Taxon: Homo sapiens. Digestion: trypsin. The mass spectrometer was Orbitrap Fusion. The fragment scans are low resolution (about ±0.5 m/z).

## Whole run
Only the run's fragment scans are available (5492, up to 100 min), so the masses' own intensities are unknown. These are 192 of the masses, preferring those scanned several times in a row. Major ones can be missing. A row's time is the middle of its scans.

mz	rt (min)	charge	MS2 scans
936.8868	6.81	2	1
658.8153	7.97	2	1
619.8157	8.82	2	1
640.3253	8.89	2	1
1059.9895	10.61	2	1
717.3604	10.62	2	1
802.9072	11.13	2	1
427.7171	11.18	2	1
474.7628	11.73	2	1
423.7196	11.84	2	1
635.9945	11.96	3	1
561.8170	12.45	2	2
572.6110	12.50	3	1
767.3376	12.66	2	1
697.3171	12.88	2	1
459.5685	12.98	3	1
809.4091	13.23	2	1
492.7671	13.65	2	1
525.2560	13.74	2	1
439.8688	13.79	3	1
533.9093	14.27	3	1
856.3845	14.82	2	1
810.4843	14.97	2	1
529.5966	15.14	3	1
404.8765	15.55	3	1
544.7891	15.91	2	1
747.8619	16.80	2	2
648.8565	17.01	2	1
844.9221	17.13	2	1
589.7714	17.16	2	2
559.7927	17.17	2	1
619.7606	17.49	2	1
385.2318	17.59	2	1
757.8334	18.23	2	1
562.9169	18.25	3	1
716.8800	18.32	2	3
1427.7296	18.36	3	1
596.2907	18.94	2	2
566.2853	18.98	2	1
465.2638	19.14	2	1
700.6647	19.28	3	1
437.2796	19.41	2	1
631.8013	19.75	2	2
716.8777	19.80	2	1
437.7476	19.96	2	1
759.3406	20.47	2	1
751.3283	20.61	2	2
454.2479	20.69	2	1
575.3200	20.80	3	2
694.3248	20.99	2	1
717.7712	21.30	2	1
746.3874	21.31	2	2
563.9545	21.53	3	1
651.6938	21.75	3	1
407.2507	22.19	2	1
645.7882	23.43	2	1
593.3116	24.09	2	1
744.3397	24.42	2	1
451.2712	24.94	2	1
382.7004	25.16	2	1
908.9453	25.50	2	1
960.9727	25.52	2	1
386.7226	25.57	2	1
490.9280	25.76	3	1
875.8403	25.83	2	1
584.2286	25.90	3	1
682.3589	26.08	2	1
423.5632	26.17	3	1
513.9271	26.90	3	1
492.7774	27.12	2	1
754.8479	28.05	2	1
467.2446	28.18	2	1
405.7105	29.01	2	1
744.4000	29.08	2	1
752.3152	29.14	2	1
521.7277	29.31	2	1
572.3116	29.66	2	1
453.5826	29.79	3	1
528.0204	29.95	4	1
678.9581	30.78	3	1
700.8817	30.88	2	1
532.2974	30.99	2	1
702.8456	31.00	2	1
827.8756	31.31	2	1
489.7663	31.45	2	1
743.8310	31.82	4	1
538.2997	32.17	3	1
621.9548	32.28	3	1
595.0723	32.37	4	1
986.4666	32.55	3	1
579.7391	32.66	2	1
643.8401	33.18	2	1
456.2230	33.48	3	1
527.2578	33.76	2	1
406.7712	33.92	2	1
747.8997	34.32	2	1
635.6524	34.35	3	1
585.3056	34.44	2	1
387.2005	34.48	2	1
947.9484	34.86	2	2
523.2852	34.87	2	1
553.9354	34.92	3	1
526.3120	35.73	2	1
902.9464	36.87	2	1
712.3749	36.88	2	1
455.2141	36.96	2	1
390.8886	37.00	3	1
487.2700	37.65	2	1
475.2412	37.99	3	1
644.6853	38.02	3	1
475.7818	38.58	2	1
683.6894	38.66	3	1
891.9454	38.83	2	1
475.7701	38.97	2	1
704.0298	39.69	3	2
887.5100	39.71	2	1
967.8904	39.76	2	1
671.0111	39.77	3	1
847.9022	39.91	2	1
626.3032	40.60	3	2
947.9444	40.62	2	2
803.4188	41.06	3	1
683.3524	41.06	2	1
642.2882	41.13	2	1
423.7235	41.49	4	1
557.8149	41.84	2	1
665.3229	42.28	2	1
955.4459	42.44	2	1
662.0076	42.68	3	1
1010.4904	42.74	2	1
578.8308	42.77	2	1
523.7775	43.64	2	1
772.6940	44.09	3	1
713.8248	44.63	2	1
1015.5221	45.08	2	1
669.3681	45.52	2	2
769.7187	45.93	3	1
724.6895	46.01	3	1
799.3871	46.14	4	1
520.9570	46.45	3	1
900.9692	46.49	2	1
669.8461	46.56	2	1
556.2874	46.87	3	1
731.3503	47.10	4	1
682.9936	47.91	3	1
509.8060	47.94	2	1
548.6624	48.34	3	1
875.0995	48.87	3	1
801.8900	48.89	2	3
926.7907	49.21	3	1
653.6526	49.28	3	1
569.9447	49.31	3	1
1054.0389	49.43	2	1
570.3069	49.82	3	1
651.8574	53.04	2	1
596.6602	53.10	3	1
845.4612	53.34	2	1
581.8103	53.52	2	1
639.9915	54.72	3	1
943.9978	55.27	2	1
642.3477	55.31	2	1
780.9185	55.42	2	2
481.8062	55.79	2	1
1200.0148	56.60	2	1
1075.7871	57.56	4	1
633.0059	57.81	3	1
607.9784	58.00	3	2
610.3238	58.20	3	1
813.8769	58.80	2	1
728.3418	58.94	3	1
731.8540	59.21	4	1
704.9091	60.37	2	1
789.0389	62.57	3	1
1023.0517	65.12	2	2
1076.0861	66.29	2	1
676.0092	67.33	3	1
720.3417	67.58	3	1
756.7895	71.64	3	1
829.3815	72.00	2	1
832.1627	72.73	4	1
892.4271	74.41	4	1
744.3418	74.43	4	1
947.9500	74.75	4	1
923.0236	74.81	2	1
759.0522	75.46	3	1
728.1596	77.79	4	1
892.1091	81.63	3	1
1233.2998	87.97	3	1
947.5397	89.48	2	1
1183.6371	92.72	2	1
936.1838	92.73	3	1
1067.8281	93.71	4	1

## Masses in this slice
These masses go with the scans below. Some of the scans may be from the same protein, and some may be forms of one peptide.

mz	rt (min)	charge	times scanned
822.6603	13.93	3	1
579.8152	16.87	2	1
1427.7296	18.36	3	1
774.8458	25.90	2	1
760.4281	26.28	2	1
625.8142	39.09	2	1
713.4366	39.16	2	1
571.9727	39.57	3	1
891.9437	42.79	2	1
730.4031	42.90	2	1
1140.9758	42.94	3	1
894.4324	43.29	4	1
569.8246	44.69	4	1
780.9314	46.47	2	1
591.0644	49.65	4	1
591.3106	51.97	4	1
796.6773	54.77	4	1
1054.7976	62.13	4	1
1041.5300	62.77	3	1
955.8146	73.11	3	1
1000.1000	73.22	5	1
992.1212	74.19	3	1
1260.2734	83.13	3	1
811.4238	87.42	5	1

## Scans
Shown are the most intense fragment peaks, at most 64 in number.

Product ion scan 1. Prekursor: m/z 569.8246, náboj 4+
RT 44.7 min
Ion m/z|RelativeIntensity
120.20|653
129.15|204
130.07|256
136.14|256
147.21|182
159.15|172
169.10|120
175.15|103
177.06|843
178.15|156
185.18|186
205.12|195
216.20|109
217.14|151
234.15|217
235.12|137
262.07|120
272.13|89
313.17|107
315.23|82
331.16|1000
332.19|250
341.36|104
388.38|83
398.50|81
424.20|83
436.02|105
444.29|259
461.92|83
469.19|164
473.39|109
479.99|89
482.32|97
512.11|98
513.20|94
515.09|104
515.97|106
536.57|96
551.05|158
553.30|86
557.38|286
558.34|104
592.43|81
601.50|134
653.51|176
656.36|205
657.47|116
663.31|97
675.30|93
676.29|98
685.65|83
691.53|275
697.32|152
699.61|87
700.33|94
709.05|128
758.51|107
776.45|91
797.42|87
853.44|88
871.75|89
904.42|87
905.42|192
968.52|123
ID: GFPSVLRGGKYAATSQVLLPSK
Match confidence: 0.99
Fragment matches:
ion	m/z
y3	331.16
a2	177.06
immonium F	120.20
y5	557.38
y4	444.29
y1-17	130.07
immonium Y	136.14
y2	234.15
y6	656.36
y1-18	129.15
b2	205.12
y1	147.21
y2-17	217.14
y6 iso1	657.47
y3-18	313.17
y5 iso1	558.34
b9-18 or y8-18	853.44
b8-17	797.42

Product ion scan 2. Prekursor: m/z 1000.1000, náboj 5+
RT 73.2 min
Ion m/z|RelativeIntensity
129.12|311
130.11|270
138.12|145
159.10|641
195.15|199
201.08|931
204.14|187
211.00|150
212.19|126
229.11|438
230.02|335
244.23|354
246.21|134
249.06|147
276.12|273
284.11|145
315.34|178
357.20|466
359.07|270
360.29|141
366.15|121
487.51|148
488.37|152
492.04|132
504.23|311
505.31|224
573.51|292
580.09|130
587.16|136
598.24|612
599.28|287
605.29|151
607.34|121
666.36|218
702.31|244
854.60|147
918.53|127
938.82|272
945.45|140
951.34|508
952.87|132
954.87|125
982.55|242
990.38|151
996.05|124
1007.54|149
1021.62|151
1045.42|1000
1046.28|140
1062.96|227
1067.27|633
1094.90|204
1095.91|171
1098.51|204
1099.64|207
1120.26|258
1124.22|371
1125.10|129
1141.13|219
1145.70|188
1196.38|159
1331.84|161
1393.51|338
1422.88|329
ID: unassigned

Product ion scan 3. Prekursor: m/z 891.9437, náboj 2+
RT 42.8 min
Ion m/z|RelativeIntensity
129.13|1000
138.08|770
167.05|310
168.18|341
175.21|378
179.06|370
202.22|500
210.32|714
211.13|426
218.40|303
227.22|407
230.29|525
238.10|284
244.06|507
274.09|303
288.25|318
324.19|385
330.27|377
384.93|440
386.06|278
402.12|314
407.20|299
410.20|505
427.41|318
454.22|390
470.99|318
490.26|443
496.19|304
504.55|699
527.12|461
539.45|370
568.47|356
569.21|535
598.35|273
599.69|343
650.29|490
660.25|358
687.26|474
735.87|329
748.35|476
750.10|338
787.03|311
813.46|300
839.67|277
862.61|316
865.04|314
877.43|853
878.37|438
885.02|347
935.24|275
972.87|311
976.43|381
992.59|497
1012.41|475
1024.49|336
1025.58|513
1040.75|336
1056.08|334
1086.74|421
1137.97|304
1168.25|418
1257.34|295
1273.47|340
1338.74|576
ID: DNSKNSLYLQMNSLR
Match confidence: 0.70
Other candidates: none of these, probability 0.30
Fragment matches:
ion	m/z
y11	1338.74
b2	230.29
a2	202.22
y6	748.35
y1	175.21
y8	1024.49
y2	288.25

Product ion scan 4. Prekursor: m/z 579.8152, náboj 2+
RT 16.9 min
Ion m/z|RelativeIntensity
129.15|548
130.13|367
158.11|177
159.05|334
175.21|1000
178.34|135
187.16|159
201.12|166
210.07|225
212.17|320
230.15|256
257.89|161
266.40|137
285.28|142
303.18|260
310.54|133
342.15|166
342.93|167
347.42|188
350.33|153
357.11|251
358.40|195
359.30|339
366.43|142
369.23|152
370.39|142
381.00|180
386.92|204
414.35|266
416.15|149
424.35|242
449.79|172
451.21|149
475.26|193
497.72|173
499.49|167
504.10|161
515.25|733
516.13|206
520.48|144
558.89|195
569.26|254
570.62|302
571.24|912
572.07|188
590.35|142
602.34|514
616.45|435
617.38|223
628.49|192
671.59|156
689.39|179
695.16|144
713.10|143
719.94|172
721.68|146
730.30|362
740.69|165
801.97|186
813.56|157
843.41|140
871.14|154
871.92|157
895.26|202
ID: EGAERGLSAIR
Match confidence: 0.99
Fragment matches:
ion	m/z
y1	175.21
precursor-18^2	571.24
y10^2	515.25
y6	616.45
y3	359.30
a2	159.05
a3	230.15
y6 iso1	617.38
y7^2	386.92
y1-17	158.11
b2	187.16
b4-18	369.23

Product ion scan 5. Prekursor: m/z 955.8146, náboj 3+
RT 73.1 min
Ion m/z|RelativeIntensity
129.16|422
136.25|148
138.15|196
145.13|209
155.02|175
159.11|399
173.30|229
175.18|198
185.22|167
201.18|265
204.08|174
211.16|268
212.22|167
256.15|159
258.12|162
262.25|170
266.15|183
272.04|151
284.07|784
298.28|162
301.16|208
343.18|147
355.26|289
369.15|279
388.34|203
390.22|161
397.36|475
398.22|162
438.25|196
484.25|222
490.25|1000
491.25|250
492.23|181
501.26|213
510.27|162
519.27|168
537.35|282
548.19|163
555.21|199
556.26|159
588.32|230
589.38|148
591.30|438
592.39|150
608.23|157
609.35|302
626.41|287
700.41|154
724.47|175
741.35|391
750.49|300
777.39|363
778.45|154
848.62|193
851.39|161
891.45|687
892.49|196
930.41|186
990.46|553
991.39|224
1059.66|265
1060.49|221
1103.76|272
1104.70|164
ID: EAAPSVAPSGLSGGGGAPGELIVNWTPMSR
Match confidence: 0.90
Fragment matches:
ion	m/z
y4	490.25
y7	891.45
y8	990.46
y5	591.30
immonium W	159.11
y6	777.39
y13^2	750.49
b7	626.41
b4	369.15
b2	201.18
y4 iso1	491.25
y8 iso1	991.39
b6	555.21
y1	175.18
b5-18	438.25
y7 iso1	892.49
y2	262.25
y6 iso1	778.45
b3	272.04
y5 iso1	592.39

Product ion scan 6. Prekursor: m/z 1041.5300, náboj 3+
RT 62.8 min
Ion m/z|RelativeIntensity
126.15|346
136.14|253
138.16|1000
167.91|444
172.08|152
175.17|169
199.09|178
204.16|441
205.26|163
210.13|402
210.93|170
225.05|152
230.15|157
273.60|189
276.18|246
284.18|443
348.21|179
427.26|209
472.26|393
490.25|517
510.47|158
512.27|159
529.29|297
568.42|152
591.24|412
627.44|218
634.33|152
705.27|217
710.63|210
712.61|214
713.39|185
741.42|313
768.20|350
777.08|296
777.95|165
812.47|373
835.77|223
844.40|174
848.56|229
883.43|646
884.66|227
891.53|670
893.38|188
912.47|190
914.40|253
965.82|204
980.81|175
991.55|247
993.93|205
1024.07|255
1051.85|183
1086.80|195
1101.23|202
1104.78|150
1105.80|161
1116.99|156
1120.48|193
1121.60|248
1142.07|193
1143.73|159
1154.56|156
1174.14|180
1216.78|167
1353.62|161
Compared with scan 5, this peptide measures about 257.15 Da heavier. The peaks in common include that scan's y1, y4, y5 and y7. Shifted by that mass: scan 5's b3 to 529.29 (b5 here), b7 to 883.43 (b9 here).
ID: TREAAPSVAPSGLSGGGGAPGELIVNWTPMSR
Match confidence: 0.90
Fragment matches:
ion	m/z
y7	891.53
b9	883.43
y4	490.25
y5	591.24
y4-18	472.26
b8 or b19^2	812.47
b5	529.29
b18^2	777.08
y23^2	1120.48
y1	175.17
y10	1216.78
b5-17	512.27
a2	230.15
b25^2	1116.99

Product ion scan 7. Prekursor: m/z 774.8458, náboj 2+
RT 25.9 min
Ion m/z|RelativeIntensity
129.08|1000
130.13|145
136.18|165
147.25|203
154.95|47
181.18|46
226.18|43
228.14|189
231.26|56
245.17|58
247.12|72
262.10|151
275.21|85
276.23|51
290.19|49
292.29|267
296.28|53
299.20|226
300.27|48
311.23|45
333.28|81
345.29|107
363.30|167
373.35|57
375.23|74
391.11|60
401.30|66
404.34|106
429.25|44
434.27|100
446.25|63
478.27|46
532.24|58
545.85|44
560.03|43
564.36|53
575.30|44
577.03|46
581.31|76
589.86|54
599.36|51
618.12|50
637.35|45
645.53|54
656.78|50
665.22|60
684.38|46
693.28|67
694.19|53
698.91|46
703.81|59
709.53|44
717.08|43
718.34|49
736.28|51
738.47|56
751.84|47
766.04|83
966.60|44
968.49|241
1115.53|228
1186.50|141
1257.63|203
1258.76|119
ID: YKAAFTECCQAADK
Match confidence: 0.99
Fragment matches:
ion	m/z
y1-18	129.08
b2	292.29
y9	968.49
y10	1115.53
y1	147.25
y12	1257.63
b3	363.30
y2	262.10
y11	1186.50
y12 iso1	1258.76
b3-18	345.29
y4	404.34
b4 or y8^2	434.27
b2-17	275.21
precursor-18^2	766.04
y3	333.28
b5	581.31
y5	532.24
y2-17	245.17
y7	738.47
b5-17	564.36

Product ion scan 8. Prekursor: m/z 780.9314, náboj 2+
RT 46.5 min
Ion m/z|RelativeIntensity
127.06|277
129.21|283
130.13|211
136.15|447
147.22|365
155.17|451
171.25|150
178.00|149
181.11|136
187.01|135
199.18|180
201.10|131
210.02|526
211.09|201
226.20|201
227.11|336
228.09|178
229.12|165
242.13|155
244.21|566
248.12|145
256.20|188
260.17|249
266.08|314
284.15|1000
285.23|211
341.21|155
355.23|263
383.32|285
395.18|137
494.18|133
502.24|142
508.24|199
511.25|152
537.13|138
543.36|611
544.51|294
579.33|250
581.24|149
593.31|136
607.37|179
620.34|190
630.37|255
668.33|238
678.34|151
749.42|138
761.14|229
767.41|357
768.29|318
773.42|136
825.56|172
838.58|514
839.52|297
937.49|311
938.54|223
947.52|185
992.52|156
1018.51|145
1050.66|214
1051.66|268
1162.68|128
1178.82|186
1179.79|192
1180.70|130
ID: GPEVQLVAHSPWLK
Match confidence: 0.99
Fragment matches:
ion	m/z
b3	284.15
y4	543.36
y7	838.58
b2	155.17
y1	147.22
y6	767.41
b3-18	266.08
y8	937.49
y7 iso1	839.52
y4 iso1	544.51
b4	383.32
y1-18	129.21
a2	127.06
a4	355.23
y5	630.37
y2	260.17
y8 iso1	938.54
y9	1050.66
a3	256.20
y10	1178.82
b6-17	607.37
y2-18	242.13
b5	511.25
b10	1018.51
y6-18	749.42
b5-17	494.18

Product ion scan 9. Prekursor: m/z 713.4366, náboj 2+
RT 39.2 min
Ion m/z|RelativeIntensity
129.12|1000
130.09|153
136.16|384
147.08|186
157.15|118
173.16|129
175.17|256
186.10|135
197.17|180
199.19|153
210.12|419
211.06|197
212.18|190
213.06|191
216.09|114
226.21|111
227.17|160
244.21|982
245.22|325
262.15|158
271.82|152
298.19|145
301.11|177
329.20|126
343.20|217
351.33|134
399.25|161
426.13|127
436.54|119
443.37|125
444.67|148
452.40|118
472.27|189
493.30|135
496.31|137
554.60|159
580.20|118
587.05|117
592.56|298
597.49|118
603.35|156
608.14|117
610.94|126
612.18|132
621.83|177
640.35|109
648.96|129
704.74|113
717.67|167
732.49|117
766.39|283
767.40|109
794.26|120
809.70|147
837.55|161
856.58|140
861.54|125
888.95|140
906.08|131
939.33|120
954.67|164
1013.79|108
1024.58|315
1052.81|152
ID: ELKTVQAVLTVPK
Match confidence: 0.99
Fragment matches:
ion	m/z
y1-18	129.12
y2	244.21
y11^2	592.56
y3 or a3	343.20
b4	472.27
y1	147.08
y9	954.67
y8-18	837.55
y2-17	227.17
y12^2	648.96

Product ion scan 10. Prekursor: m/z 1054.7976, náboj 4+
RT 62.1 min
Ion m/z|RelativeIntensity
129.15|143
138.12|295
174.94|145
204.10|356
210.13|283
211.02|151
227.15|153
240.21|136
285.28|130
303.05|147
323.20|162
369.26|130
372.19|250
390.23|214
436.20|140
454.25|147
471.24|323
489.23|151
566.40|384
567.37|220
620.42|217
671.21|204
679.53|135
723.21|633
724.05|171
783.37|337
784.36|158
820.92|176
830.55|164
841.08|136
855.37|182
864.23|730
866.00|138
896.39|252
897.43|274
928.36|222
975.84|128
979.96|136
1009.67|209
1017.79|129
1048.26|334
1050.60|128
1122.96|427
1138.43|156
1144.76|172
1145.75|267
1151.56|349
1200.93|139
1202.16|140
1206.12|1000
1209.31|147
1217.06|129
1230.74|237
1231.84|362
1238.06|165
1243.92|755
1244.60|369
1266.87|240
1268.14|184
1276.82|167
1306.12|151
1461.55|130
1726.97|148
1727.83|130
ID: SSQSVLYSSNNKNYLAWYQQKPGQPPKLLIYWASTR
Match confidence: 0.90
Fragment matches:
ion	m/z
y30^3	1206.12
y15^2	864.23
y12^2	723.21
y29^3	1151.56
y6	783.37
b5-18	471.24
y7	896.39
b4-18	372.19
y20^2	1230.74
y16^2	928.36
y5	620.42
b4	390.23
y8	1009.67
y20^3	820.92
y6 iso1	784.36
b5	489.23
y15	1726.97
b3	303.05
b2 or y1	174.94
y24^2	1461.55
y15 iso1	1727.83
b3-18	285.28
precursor-18^4	1050.60

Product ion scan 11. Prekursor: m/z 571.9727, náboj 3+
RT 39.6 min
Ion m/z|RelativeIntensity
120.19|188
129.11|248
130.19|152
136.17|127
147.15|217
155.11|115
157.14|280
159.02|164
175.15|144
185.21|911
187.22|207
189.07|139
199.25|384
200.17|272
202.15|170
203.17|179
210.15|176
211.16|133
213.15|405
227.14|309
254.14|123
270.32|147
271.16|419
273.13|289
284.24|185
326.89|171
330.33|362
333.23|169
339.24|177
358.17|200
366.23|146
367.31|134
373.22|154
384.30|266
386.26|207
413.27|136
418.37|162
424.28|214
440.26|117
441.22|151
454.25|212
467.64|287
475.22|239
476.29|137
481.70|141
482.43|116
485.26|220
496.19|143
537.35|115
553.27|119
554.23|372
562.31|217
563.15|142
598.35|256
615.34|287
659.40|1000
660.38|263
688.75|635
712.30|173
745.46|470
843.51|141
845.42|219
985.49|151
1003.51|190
ID: VIASNILGTGEPSGPSSK
Match confidence: 0.99
Fragment matches:
ion	m/z
y7	659.40
a2	185.21
b2	213.15
y7^2	330.33
y13^2	615.34
y7 iso1	660.38
b6	598.35
y1-18	129.11
y5	475.22
b5	485.26
y9	845.42
y6	562.31
y1	147.15
y11	1003.51
b3	284.24
y4	418.37

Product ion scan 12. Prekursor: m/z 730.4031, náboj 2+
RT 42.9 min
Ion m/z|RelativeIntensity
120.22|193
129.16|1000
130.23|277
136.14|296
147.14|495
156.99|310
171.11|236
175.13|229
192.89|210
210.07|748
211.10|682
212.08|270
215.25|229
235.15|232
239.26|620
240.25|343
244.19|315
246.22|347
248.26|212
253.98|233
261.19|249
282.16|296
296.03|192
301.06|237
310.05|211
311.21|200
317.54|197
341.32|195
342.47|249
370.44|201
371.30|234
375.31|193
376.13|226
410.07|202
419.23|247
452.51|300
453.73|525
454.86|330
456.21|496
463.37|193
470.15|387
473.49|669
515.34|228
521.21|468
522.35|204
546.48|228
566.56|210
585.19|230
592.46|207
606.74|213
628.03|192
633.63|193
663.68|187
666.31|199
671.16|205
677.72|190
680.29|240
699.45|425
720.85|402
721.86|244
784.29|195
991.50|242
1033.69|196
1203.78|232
ID: QKITSWMEPIVK
Match confidence: 0.99
Fragment matches:
ion	m/z
y1-18	129.16
b2-18	239.26
y4	456.21
y1	147.14
y2	246.22
y10	1203.78
y5	585.19
b3	370.44
y11^2	666.31
y3-18	341.32

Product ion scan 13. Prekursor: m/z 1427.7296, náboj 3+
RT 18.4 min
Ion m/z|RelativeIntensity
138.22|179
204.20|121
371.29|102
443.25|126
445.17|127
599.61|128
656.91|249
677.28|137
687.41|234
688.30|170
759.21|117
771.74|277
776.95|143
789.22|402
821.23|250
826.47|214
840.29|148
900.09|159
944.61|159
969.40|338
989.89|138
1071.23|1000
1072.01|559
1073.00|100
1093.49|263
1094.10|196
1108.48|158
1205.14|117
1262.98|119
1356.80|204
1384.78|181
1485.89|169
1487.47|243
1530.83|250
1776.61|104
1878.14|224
ID: ADQLVQSFAELDKKLLHMESQLQDVDPGGDLATVNSQLK
Match confidence: 0.60
Other candidates: none of these, probability 0.40
Fragment matches:
ion	m/z
y7	789.22
b17^2	969.40
y34^2	1878.14
b24^2	1384.78
b8^2	445.17
b22^2	1262.98
y3-17	371.29

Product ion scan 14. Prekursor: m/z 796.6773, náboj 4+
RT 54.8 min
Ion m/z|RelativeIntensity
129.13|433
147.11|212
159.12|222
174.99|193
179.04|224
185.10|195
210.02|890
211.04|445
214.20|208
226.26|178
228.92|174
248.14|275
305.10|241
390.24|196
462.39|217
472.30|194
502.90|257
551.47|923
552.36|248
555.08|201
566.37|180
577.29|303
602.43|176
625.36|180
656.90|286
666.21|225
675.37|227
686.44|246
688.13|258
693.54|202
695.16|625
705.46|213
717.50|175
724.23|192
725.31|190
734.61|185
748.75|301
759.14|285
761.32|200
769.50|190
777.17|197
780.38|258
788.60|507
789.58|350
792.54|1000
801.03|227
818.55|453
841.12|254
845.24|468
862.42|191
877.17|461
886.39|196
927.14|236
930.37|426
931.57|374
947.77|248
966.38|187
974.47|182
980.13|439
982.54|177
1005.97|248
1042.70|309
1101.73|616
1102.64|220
ID: SC(+57.02)GLHQLLRGPEVQLVAHSPWLKDSLSR
Match confidence: 0.99
Fragment matches:
ion	m/z
precursor-18^4	792.54
y9^2	551.47
b19^3	695.16
y9	1101.73
b14^2	788.60
b15^2	845.24
y23^3	877.17
y7	818.55
b17^2	930.37
y5	577.29
y13^2	748.75
b2	248.14
y8^2	502.90
b3	305.10
immonium W	159.12
y9 iso1	1102.64
y4	462.39
y6	705.46
y1	174.99

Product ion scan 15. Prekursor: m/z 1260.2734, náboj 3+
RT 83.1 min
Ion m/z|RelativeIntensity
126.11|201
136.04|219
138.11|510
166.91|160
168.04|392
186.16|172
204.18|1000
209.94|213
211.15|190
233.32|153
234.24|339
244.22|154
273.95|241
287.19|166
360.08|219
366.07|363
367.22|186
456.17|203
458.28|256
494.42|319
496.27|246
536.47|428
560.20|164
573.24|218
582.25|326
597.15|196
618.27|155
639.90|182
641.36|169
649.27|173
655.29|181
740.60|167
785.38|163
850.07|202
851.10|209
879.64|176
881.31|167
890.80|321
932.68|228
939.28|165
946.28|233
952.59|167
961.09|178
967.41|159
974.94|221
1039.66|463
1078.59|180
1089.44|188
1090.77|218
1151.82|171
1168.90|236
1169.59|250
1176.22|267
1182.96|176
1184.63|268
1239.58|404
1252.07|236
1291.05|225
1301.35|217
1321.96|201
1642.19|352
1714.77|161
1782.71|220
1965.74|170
ID: TRYDILYHTDFESGYSEIFLM(+15.99)PLWTSYTVSK
Match confidence: 0.90
Fragment matches:
ion	m/z
b17^2	1039.66
b4	536.47
b13	1642.19
y2	234.24
b9^2	582.25
y20-18^2 or y29-18^3	1168.90
b16^2	974.94
immonium Y	136.04
b14^2	850.07
b10^2	639.90
b29^3	1182.96
b5	649.27
y24^3	952.59
y7	785.38

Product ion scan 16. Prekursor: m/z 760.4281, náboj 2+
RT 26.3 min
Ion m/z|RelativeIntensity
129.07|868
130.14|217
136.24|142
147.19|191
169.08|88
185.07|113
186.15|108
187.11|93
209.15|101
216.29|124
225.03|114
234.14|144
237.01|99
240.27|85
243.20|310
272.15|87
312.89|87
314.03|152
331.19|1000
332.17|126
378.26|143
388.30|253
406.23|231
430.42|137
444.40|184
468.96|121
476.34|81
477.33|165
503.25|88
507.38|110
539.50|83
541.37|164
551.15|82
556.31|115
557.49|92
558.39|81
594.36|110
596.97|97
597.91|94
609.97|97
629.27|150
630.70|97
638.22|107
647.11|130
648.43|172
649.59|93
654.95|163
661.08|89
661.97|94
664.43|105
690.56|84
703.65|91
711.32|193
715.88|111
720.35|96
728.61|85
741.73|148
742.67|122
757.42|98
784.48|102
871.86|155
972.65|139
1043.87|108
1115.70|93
Relative to scan 1, this peptide measures about 756.43 Da lighter. Shared peaks include scan 1's y1, y2, y3 and y4.
ID: GGKYAATSQVLLPSK
Match confidence: 0.99
Fragment matches:
ion	m/z
y3	331.19
y1-18	129.07
b3	243.20
b4-18	388.30
b4	406.23
y1	147.19
y4	444.40
b5	477.33
y2	234.14
a4	378.26
immonium Y	136.24
y9	972.65
y7	784.48
y13^2	703.65

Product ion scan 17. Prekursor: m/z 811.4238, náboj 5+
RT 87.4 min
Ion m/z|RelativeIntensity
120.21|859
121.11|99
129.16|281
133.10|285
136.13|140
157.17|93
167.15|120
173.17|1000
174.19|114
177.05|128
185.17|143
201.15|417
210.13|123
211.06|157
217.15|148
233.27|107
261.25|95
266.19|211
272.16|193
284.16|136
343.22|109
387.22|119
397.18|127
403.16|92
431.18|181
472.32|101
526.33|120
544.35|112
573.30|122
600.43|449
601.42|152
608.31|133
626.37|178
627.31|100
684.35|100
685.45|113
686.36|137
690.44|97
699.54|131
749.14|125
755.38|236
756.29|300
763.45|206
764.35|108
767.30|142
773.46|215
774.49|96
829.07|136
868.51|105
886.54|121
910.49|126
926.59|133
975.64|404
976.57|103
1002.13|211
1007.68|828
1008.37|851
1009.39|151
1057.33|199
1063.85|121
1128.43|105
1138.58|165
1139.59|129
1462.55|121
ID: TVAAPSVFIFPPSDEQLKSGTASVVC(+57.02)LLNNFYPREAK
Match confidence: 0.90
Fragment matches:
ion	m/z
a2	173.17
immonium F	120.21
b19^2	1008.37
y27^3	1007.68
y5	600.43
b2	201.15
y26^3	975.64
y1-18	129.16
b8-18	755.38
b8	773.46
y6	763.45
b3	272.16
b7	626.37
y9	1138.58
y5 iso1	601.42
immonium Y	136.13
b7-18	608.31
y9 iso1	1139.59
y7	910.49
y26^2	1462.55
y19^2	1063.85
b9	886.54
b4	343.22
y6 iso1	764.35
b9-18	868.51
b8 iso1	774.49

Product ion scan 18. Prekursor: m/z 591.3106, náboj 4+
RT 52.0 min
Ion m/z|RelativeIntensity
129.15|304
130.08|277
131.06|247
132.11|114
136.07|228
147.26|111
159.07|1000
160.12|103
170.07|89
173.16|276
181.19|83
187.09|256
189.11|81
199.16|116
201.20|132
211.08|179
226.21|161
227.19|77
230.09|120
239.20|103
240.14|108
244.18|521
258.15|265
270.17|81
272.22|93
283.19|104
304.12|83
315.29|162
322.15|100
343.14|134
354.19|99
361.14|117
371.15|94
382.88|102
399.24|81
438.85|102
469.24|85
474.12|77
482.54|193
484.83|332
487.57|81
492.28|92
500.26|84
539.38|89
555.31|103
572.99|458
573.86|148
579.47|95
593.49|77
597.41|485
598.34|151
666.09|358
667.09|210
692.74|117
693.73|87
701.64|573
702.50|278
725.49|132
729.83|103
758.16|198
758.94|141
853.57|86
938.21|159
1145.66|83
ID: ASQSISSWLAWYQ(+0.98)QKPGKAPK
Match confidence: 0.65
Other candidates: ASQ(+0.98)SISSWLAWYQQKPGKAPK, probability 0.15; ASQSISSWLAWYQQ(+0.98)KPGKAPK, probability 0.10
Fragment matches under the best match:
ion	m/z
y2	244.18
y6	597.41
y10^2	572.99
y11^2	666.09
y1-18	129.15
immonium Y	136.07
y3	315.29
y2-18	226.21
y6 iso1	598.34
y7	725.49
y1	147.26
y10^3	382.88
y8	853.57
b5-18	469.24
y5	500.26
y10	1145.66
b3-17	270.17

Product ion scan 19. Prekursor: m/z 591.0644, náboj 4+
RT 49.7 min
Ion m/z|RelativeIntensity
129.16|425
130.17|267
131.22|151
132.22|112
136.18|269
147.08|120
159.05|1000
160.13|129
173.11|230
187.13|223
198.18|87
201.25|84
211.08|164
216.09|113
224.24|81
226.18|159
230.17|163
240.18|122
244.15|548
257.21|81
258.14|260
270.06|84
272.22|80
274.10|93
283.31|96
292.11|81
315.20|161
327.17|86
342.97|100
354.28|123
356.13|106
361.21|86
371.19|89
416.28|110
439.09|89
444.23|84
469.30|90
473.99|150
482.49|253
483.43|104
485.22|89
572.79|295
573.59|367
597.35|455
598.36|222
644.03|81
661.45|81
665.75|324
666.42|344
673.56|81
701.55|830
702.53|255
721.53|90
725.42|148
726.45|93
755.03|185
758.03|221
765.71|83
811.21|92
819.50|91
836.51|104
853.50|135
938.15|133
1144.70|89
ID: ASQSISSWLAWYQQKPGKAPK
Match confidence: 0.99
Fragment matches:
ion	m/z
y12^2	701.55
y2	244.15
y6	597.35
y1-18	129.16
y11^2	665.75
y10^2	572.79
immonium Y	136.18
y6 iso1	598.36
y13^2	758.03
b13^2	755.03
y3	315.20
y2-18	226.18
y7	725.42
y8	853.50
y16^2	938.15
y1	147.08
b4-18	356.13
y8-17	836.51
b5-18	469.30
y10	1144.70
b3-17	270.06
b7	661.45

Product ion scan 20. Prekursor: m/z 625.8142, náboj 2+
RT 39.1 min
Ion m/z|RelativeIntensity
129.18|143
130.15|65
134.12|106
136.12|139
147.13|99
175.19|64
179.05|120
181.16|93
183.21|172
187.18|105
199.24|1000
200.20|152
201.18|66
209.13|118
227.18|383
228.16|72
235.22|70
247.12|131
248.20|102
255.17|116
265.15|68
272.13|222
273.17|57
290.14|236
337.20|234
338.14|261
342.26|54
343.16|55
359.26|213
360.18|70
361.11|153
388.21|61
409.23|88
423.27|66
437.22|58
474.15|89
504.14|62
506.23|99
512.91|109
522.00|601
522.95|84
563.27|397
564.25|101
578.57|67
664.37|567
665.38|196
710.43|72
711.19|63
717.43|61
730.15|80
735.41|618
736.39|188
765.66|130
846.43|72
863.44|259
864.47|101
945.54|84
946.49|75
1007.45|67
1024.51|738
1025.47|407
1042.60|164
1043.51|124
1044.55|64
ID: EPC(+57.02)GPLGGPAPAK
Match confidence: 0.90
Fragment matches:
ion	m/z
a2	199.24
y11	1024.51
y11 iso1	1025.47
b2	227.18
a3	359.26
y1-18	129.18
b2-18	209.13
y11^2	512.91
y1	147.13
y8	710.43
y10-18	846.43
y11-17	1007.45

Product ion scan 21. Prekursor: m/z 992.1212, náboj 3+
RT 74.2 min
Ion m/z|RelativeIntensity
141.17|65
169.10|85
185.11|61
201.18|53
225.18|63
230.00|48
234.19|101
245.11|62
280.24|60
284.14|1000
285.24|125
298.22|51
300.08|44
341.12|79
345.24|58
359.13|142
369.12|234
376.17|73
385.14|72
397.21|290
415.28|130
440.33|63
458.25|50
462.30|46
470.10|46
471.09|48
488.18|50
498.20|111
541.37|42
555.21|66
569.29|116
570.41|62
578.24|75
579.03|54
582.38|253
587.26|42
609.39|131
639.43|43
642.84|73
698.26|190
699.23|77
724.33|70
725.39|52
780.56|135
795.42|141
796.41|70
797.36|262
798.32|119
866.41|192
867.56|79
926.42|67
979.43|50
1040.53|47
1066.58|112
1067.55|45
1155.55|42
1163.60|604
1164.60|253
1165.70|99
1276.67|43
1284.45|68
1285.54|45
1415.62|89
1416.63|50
ID: SHC(+57.02)IAEVENDEMPADLPSLAADFVESK
Match confidence: 0.99
Fragment matches:
ion	m/z
y11	1163.60
b7	797.36
y11^2	582.38
y11 iso1	1164.60
y8	866.41
b6	698.26
y7	795.42
y15^2	780.56
y5	609.39
b7 iso1	798.32
b5	569.29
y10	1066.58
b4	498.20
y2	234.19
b12	1415.62
y8 iso1	867.56
b6 iso1	699.23
b10^2	578.24
b11^2	642.84
b3	385.14
y6	724.33
y7 iso1	796.41
b11	1284.45
b8	926.42
b2	225.18
y3-18	345.24
y9	979.43
b12 iso1	1416.63
b9	1040.53
y4	462.30
b11 iso1	1285.54
y10 iso1	1067.55
y12	1276.67
b10	1155.55

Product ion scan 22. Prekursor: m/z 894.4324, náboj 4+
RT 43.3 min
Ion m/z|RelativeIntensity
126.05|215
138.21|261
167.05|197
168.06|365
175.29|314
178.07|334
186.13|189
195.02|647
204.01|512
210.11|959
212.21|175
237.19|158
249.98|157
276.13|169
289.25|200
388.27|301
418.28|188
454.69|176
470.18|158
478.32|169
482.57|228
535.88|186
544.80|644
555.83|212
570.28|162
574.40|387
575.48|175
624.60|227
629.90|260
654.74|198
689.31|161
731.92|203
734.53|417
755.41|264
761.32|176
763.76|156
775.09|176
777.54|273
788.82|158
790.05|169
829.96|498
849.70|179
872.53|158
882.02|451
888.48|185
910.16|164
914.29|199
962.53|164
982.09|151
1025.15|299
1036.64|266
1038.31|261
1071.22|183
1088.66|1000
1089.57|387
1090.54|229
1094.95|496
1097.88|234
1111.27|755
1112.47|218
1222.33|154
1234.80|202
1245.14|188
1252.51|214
ID: GHVGQDRVDFGQTEPHTVLFHEPGSSSVWVGGR
Match confidence: 0.90
Fragment matches:
ion	m/z
y11	1088.66
b20^2	1111.27
b2	195.02
y11^2	544.80
b22^3	829.96
y30^3	1094.95
y5	574.40
y1	175.29
y4	388.27
y19^2	1025.15
y3	289.25
a2	167.05
y5 iso1	575.48
b3-18	276.13

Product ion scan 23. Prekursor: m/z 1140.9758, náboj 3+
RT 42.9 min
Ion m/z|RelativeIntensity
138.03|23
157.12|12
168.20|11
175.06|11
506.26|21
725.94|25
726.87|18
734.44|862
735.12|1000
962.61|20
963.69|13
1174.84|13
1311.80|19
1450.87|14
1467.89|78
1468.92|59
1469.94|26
ID: FLFLLFLLVYVTTIVGNLLIMVTVTFDC(+57.02)R
Match confidence: 0.60
Other candidates: none of these, probability 0.40
Fragment matches:
ion	m/z
y12^2	734.44
y12	1467.89
y12 iso1	1468.92
y1-18	157.12
y1	175.06

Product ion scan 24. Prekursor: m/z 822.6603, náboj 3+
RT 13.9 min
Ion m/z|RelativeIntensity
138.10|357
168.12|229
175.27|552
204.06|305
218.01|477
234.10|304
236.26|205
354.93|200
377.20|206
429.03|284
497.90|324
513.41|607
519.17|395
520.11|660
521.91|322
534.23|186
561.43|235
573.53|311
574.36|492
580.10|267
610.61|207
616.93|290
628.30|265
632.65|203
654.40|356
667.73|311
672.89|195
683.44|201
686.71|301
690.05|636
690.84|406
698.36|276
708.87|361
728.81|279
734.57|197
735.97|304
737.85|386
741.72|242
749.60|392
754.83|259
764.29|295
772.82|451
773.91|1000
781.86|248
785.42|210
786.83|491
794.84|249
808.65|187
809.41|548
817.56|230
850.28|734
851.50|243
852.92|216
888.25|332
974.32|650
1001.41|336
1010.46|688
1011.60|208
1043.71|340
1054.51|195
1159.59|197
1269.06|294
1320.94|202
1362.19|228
ID: C(+57.02)GEVRNEENAC(+57.02)HC(+57.02)SEDC(+57.02)LAR
Match confidence: 0.99
Fragment matches:
ion	m/z
y7	850.28
y8	1010.46
b8 or b16^2	974.32
y11^2	690.05
y9^2	574.36
b2	218.01
y4	519.17
y10^2	654.40
b12^2	728.81
b10^2	580.10
y8 iso1	1011.60
b17^2	1054.51
b13^2	808.65

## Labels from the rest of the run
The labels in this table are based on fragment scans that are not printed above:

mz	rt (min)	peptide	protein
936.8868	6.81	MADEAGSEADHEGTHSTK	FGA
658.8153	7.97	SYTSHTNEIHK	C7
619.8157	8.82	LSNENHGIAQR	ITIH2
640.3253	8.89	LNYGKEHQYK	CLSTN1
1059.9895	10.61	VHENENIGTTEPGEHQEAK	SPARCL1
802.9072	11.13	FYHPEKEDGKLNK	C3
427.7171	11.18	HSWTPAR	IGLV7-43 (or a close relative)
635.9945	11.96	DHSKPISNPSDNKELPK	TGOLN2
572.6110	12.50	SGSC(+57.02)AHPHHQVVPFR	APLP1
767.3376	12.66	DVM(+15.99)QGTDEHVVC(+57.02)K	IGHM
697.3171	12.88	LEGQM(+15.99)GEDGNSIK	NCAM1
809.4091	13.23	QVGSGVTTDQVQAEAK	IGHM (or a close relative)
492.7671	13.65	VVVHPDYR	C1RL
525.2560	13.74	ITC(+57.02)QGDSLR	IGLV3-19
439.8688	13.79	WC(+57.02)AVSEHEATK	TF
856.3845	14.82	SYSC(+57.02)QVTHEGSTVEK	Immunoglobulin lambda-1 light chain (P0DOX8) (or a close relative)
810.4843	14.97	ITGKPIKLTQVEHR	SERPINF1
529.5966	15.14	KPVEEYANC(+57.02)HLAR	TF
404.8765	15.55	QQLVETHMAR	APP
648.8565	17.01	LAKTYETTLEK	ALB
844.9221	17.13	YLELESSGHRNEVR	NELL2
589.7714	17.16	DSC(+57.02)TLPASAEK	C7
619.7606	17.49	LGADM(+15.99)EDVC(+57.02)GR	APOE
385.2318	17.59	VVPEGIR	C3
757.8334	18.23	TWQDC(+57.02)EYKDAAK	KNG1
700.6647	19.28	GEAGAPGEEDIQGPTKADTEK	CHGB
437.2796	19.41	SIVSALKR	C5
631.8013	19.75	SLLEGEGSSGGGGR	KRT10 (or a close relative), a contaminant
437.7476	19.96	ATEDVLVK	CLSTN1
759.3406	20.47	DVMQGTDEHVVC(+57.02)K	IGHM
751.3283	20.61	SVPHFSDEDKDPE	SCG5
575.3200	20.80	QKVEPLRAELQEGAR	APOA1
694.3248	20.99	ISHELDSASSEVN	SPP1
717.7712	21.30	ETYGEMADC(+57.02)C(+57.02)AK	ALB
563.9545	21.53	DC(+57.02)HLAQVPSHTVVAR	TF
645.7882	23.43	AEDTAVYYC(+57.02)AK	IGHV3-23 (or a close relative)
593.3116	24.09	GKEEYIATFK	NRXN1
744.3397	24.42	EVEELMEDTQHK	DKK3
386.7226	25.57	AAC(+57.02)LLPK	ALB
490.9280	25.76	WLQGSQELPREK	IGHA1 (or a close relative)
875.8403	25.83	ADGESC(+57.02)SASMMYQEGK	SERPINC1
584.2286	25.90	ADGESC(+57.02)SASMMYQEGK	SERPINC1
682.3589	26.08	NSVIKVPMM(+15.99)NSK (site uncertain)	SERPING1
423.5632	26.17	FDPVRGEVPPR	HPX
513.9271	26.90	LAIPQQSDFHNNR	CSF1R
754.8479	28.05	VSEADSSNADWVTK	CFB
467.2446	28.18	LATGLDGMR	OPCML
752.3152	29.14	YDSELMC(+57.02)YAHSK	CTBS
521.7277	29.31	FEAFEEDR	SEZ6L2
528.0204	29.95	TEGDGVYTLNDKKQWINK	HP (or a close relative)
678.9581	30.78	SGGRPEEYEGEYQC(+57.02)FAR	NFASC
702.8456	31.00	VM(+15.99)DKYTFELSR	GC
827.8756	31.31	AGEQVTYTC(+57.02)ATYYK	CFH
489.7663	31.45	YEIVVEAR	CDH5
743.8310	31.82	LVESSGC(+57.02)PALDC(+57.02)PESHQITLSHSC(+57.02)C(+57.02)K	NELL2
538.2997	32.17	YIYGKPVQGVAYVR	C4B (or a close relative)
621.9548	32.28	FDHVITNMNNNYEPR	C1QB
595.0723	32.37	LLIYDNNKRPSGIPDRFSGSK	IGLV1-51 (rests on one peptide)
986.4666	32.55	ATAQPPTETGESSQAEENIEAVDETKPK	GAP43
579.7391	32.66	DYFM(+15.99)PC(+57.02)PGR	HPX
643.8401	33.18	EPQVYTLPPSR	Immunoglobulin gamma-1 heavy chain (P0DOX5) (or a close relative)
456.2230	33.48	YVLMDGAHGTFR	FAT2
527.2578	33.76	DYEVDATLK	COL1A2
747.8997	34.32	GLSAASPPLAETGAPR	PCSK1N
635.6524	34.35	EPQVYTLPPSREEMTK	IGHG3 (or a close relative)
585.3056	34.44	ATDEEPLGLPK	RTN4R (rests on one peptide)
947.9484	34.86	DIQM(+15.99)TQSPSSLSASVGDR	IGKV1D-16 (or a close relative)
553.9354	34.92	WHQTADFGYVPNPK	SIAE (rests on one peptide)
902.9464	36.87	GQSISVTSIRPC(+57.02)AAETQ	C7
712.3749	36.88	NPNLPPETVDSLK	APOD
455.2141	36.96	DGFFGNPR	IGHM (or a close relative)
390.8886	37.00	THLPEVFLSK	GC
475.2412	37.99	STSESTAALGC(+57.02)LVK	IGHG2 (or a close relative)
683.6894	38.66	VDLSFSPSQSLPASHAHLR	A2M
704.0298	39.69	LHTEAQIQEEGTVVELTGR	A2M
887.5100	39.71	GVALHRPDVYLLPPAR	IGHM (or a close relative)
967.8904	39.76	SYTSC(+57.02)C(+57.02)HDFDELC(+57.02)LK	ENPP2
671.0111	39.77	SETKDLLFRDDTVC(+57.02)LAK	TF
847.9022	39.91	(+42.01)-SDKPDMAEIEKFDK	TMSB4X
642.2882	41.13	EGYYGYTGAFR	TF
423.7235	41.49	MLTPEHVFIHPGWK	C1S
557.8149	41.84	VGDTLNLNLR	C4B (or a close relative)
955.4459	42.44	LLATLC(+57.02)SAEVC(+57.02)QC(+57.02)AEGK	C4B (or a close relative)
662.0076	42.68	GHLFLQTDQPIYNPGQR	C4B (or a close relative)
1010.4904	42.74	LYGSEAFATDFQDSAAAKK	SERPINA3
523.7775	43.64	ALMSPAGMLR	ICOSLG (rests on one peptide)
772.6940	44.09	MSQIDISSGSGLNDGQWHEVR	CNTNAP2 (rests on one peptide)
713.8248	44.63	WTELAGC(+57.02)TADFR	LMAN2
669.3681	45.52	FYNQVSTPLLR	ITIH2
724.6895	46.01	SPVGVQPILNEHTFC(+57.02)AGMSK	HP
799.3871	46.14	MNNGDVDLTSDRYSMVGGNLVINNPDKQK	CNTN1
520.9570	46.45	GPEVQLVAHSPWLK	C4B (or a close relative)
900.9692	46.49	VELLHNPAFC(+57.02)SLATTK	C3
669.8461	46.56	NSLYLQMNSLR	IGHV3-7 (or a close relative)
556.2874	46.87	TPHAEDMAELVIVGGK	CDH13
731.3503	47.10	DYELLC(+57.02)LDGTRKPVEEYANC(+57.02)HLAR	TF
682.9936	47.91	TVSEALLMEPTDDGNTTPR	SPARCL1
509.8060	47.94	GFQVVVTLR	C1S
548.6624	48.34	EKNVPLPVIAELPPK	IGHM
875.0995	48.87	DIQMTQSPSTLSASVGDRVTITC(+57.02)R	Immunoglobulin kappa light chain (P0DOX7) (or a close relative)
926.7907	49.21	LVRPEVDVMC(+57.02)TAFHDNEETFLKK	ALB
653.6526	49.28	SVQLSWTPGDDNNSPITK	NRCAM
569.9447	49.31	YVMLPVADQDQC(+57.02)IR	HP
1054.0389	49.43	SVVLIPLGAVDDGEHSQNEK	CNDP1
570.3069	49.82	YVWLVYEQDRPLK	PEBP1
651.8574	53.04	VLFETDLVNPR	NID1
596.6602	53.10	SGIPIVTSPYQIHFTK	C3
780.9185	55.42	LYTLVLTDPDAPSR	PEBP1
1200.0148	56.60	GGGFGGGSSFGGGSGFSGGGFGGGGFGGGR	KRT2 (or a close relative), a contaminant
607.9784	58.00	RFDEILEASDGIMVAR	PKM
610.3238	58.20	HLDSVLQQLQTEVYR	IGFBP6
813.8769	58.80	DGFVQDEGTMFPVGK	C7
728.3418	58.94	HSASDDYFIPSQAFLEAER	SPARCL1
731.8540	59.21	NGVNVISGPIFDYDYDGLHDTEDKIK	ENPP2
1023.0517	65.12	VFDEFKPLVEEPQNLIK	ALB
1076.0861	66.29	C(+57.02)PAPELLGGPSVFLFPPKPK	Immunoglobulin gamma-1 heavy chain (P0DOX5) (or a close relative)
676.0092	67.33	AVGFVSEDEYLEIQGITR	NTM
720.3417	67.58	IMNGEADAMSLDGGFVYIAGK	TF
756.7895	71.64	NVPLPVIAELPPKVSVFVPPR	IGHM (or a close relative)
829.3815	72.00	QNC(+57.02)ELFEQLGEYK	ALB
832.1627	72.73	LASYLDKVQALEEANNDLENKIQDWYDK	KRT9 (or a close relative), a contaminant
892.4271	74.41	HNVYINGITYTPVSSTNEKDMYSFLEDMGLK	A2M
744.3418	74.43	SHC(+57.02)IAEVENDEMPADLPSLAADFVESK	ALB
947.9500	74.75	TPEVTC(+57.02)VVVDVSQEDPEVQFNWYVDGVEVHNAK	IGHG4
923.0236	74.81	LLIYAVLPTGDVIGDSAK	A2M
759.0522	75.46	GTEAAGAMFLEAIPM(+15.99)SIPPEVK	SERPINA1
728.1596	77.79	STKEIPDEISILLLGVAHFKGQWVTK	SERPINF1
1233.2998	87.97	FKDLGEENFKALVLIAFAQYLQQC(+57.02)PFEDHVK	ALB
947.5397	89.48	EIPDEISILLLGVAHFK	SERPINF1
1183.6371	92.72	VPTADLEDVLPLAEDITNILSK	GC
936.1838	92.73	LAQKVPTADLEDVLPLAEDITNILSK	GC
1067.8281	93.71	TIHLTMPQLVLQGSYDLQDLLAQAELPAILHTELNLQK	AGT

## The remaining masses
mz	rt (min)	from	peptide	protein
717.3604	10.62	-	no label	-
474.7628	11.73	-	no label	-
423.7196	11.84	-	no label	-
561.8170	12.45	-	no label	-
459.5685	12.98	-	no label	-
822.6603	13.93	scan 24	C(+57.02)GEVRNEENAC(+57.02)HC(+57.02)SEDC(+57.02)LAR	ENPP2
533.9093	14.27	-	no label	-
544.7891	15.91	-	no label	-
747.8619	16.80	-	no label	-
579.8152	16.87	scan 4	EGAERGLSAIR	APOE
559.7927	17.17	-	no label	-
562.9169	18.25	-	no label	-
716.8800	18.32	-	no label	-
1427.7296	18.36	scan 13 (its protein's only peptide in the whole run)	ADQLVQSFAELDKKLLHMESQLQDVDPGGDLATVNSQLK (uncertain)	SPTBN4, if the peptide is right (rests on one peptide)
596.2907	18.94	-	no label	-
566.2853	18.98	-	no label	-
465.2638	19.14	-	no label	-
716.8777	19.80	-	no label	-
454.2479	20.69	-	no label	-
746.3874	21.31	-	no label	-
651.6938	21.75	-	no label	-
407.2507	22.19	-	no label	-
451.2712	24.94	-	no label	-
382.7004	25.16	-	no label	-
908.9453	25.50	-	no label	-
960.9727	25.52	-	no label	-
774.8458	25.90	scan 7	YKAAFTECCQAADK	ALB
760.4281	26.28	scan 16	GGKYAATSQVLLPSK	IGHM (or a close relative)
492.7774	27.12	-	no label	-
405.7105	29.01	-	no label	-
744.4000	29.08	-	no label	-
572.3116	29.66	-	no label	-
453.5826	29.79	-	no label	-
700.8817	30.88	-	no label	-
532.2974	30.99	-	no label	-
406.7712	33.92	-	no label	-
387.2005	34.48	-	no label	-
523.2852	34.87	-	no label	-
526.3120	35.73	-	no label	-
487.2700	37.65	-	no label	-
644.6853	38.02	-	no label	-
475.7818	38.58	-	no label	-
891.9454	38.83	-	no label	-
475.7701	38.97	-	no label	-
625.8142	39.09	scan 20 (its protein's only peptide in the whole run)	EPC(+57.02)GPLGGPAPAK	SKOR1 (rests on one peptide)
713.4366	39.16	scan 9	ELKTVQAVLTVPK	SERPINF1
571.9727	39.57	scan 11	VIASNILGTGEPSGPSSK	CNTN2
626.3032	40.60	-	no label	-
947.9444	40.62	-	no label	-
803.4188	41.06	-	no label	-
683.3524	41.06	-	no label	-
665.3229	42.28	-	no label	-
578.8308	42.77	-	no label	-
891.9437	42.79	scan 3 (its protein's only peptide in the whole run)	DNSKNSLYLQMNSLR (uncertain)	IGHV3-43D (or a close relative), if the peptide is right (rests on one peptide)
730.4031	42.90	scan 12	QKITSWMEPIVK	PEBP4
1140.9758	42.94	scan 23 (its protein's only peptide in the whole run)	FLFLLFLLVYVTTIVGNLLIMVTVTFDC(+57.02)R (uncertain)	OR4D1, if the peptide is right (rests on one peptide)
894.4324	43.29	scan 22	GHVGQDRVDFGQTEPHTVLFHEPGSSSVWVGGR	SEMA7A
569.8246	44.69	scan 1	GFPSVLRGGKYAATSQVLLPSK	IGHM (or a close relative)
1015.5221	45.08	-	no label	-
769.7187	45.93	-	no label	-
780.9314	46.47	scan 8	GPEVQLVAHSPWLK	C4B (or a close relative)
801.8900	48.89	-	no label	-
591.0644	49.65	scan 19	ASQSISSWLAWYQQKPGKAPK	IGKV1-5
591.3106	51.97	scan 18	ASQSISSWLAWYQ(+0.98)QKPGKAPK (site uncertain)	IGKV1-5
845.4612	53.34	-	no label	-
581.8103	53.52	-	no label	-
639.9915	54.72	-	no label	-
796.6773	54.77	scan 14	SC(+57.02)GLHQLLRGPEVQLVAHSPWLKDSLSR	C4B (or a close relative)
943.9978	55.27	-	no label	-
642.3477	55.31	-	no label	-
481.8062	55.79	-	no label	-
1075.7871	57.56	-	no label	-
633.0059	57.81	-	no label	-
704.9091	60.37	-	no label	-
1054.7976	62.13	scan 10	SSQSVLYSSNNKNYLAWYQQKPGQPPKLLIYWASTR	IGKV4-1
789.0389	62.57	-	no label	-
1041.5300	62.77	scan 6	TREAAPSVAPSGLSGGGGAPGELIVNWTPMSR	CNTN2
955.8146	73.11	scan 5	EAAPSVAPSGLSGGGGAPGELIVNWTPMSR	CNTN2
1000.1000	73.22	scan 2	no label	-
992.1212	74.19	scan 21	SHC(+57.02)IAEVENDEMPADLPSLAADFVESK	ALB
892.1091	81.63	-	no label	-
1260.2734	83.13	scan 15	TRYDILYHTDFESGYSEIFLM(+15.99)PLWTSYTVSK	ENPP2
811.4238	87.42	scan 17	TVAAPSVFIFPPSDEQLKSGTASVVC(+57.02)LLNNFYPREAK	Immunoglobulin kappa light chain (P0DOX7) (or a close relative)

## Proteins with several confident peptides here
- Scans 1 and 16: 2 peptides of Immunoglobulin heavy constant mu (IGHM, P01871). These scans cover residues 55-76 of its 474 residues. Each could also come from a close relative.
- Scans 5, 6 and 11: 3 peptides of Contactin-2 (CNTN2, Q02246). These scans cover residues 685-702 and 705-736 of its 1040 residues.
- Scans 7 and 21: 2 peptides of Albumin (ALB, P02768). These scans cover residues 185-198 and 311-337 of its 609 residues.
- Scans 8 and 14: 2 peptides of Complement C4-B (C4B, P0C0L5). These scans cover residues 96-123 of its 1744 residues. Each could also come from a close relative.
- Scans 15 and 24: 2 peptides of Autotaxin (ENPP2, Q13822). These scans cover residues 108-127 and 608-638 of its 863 residues.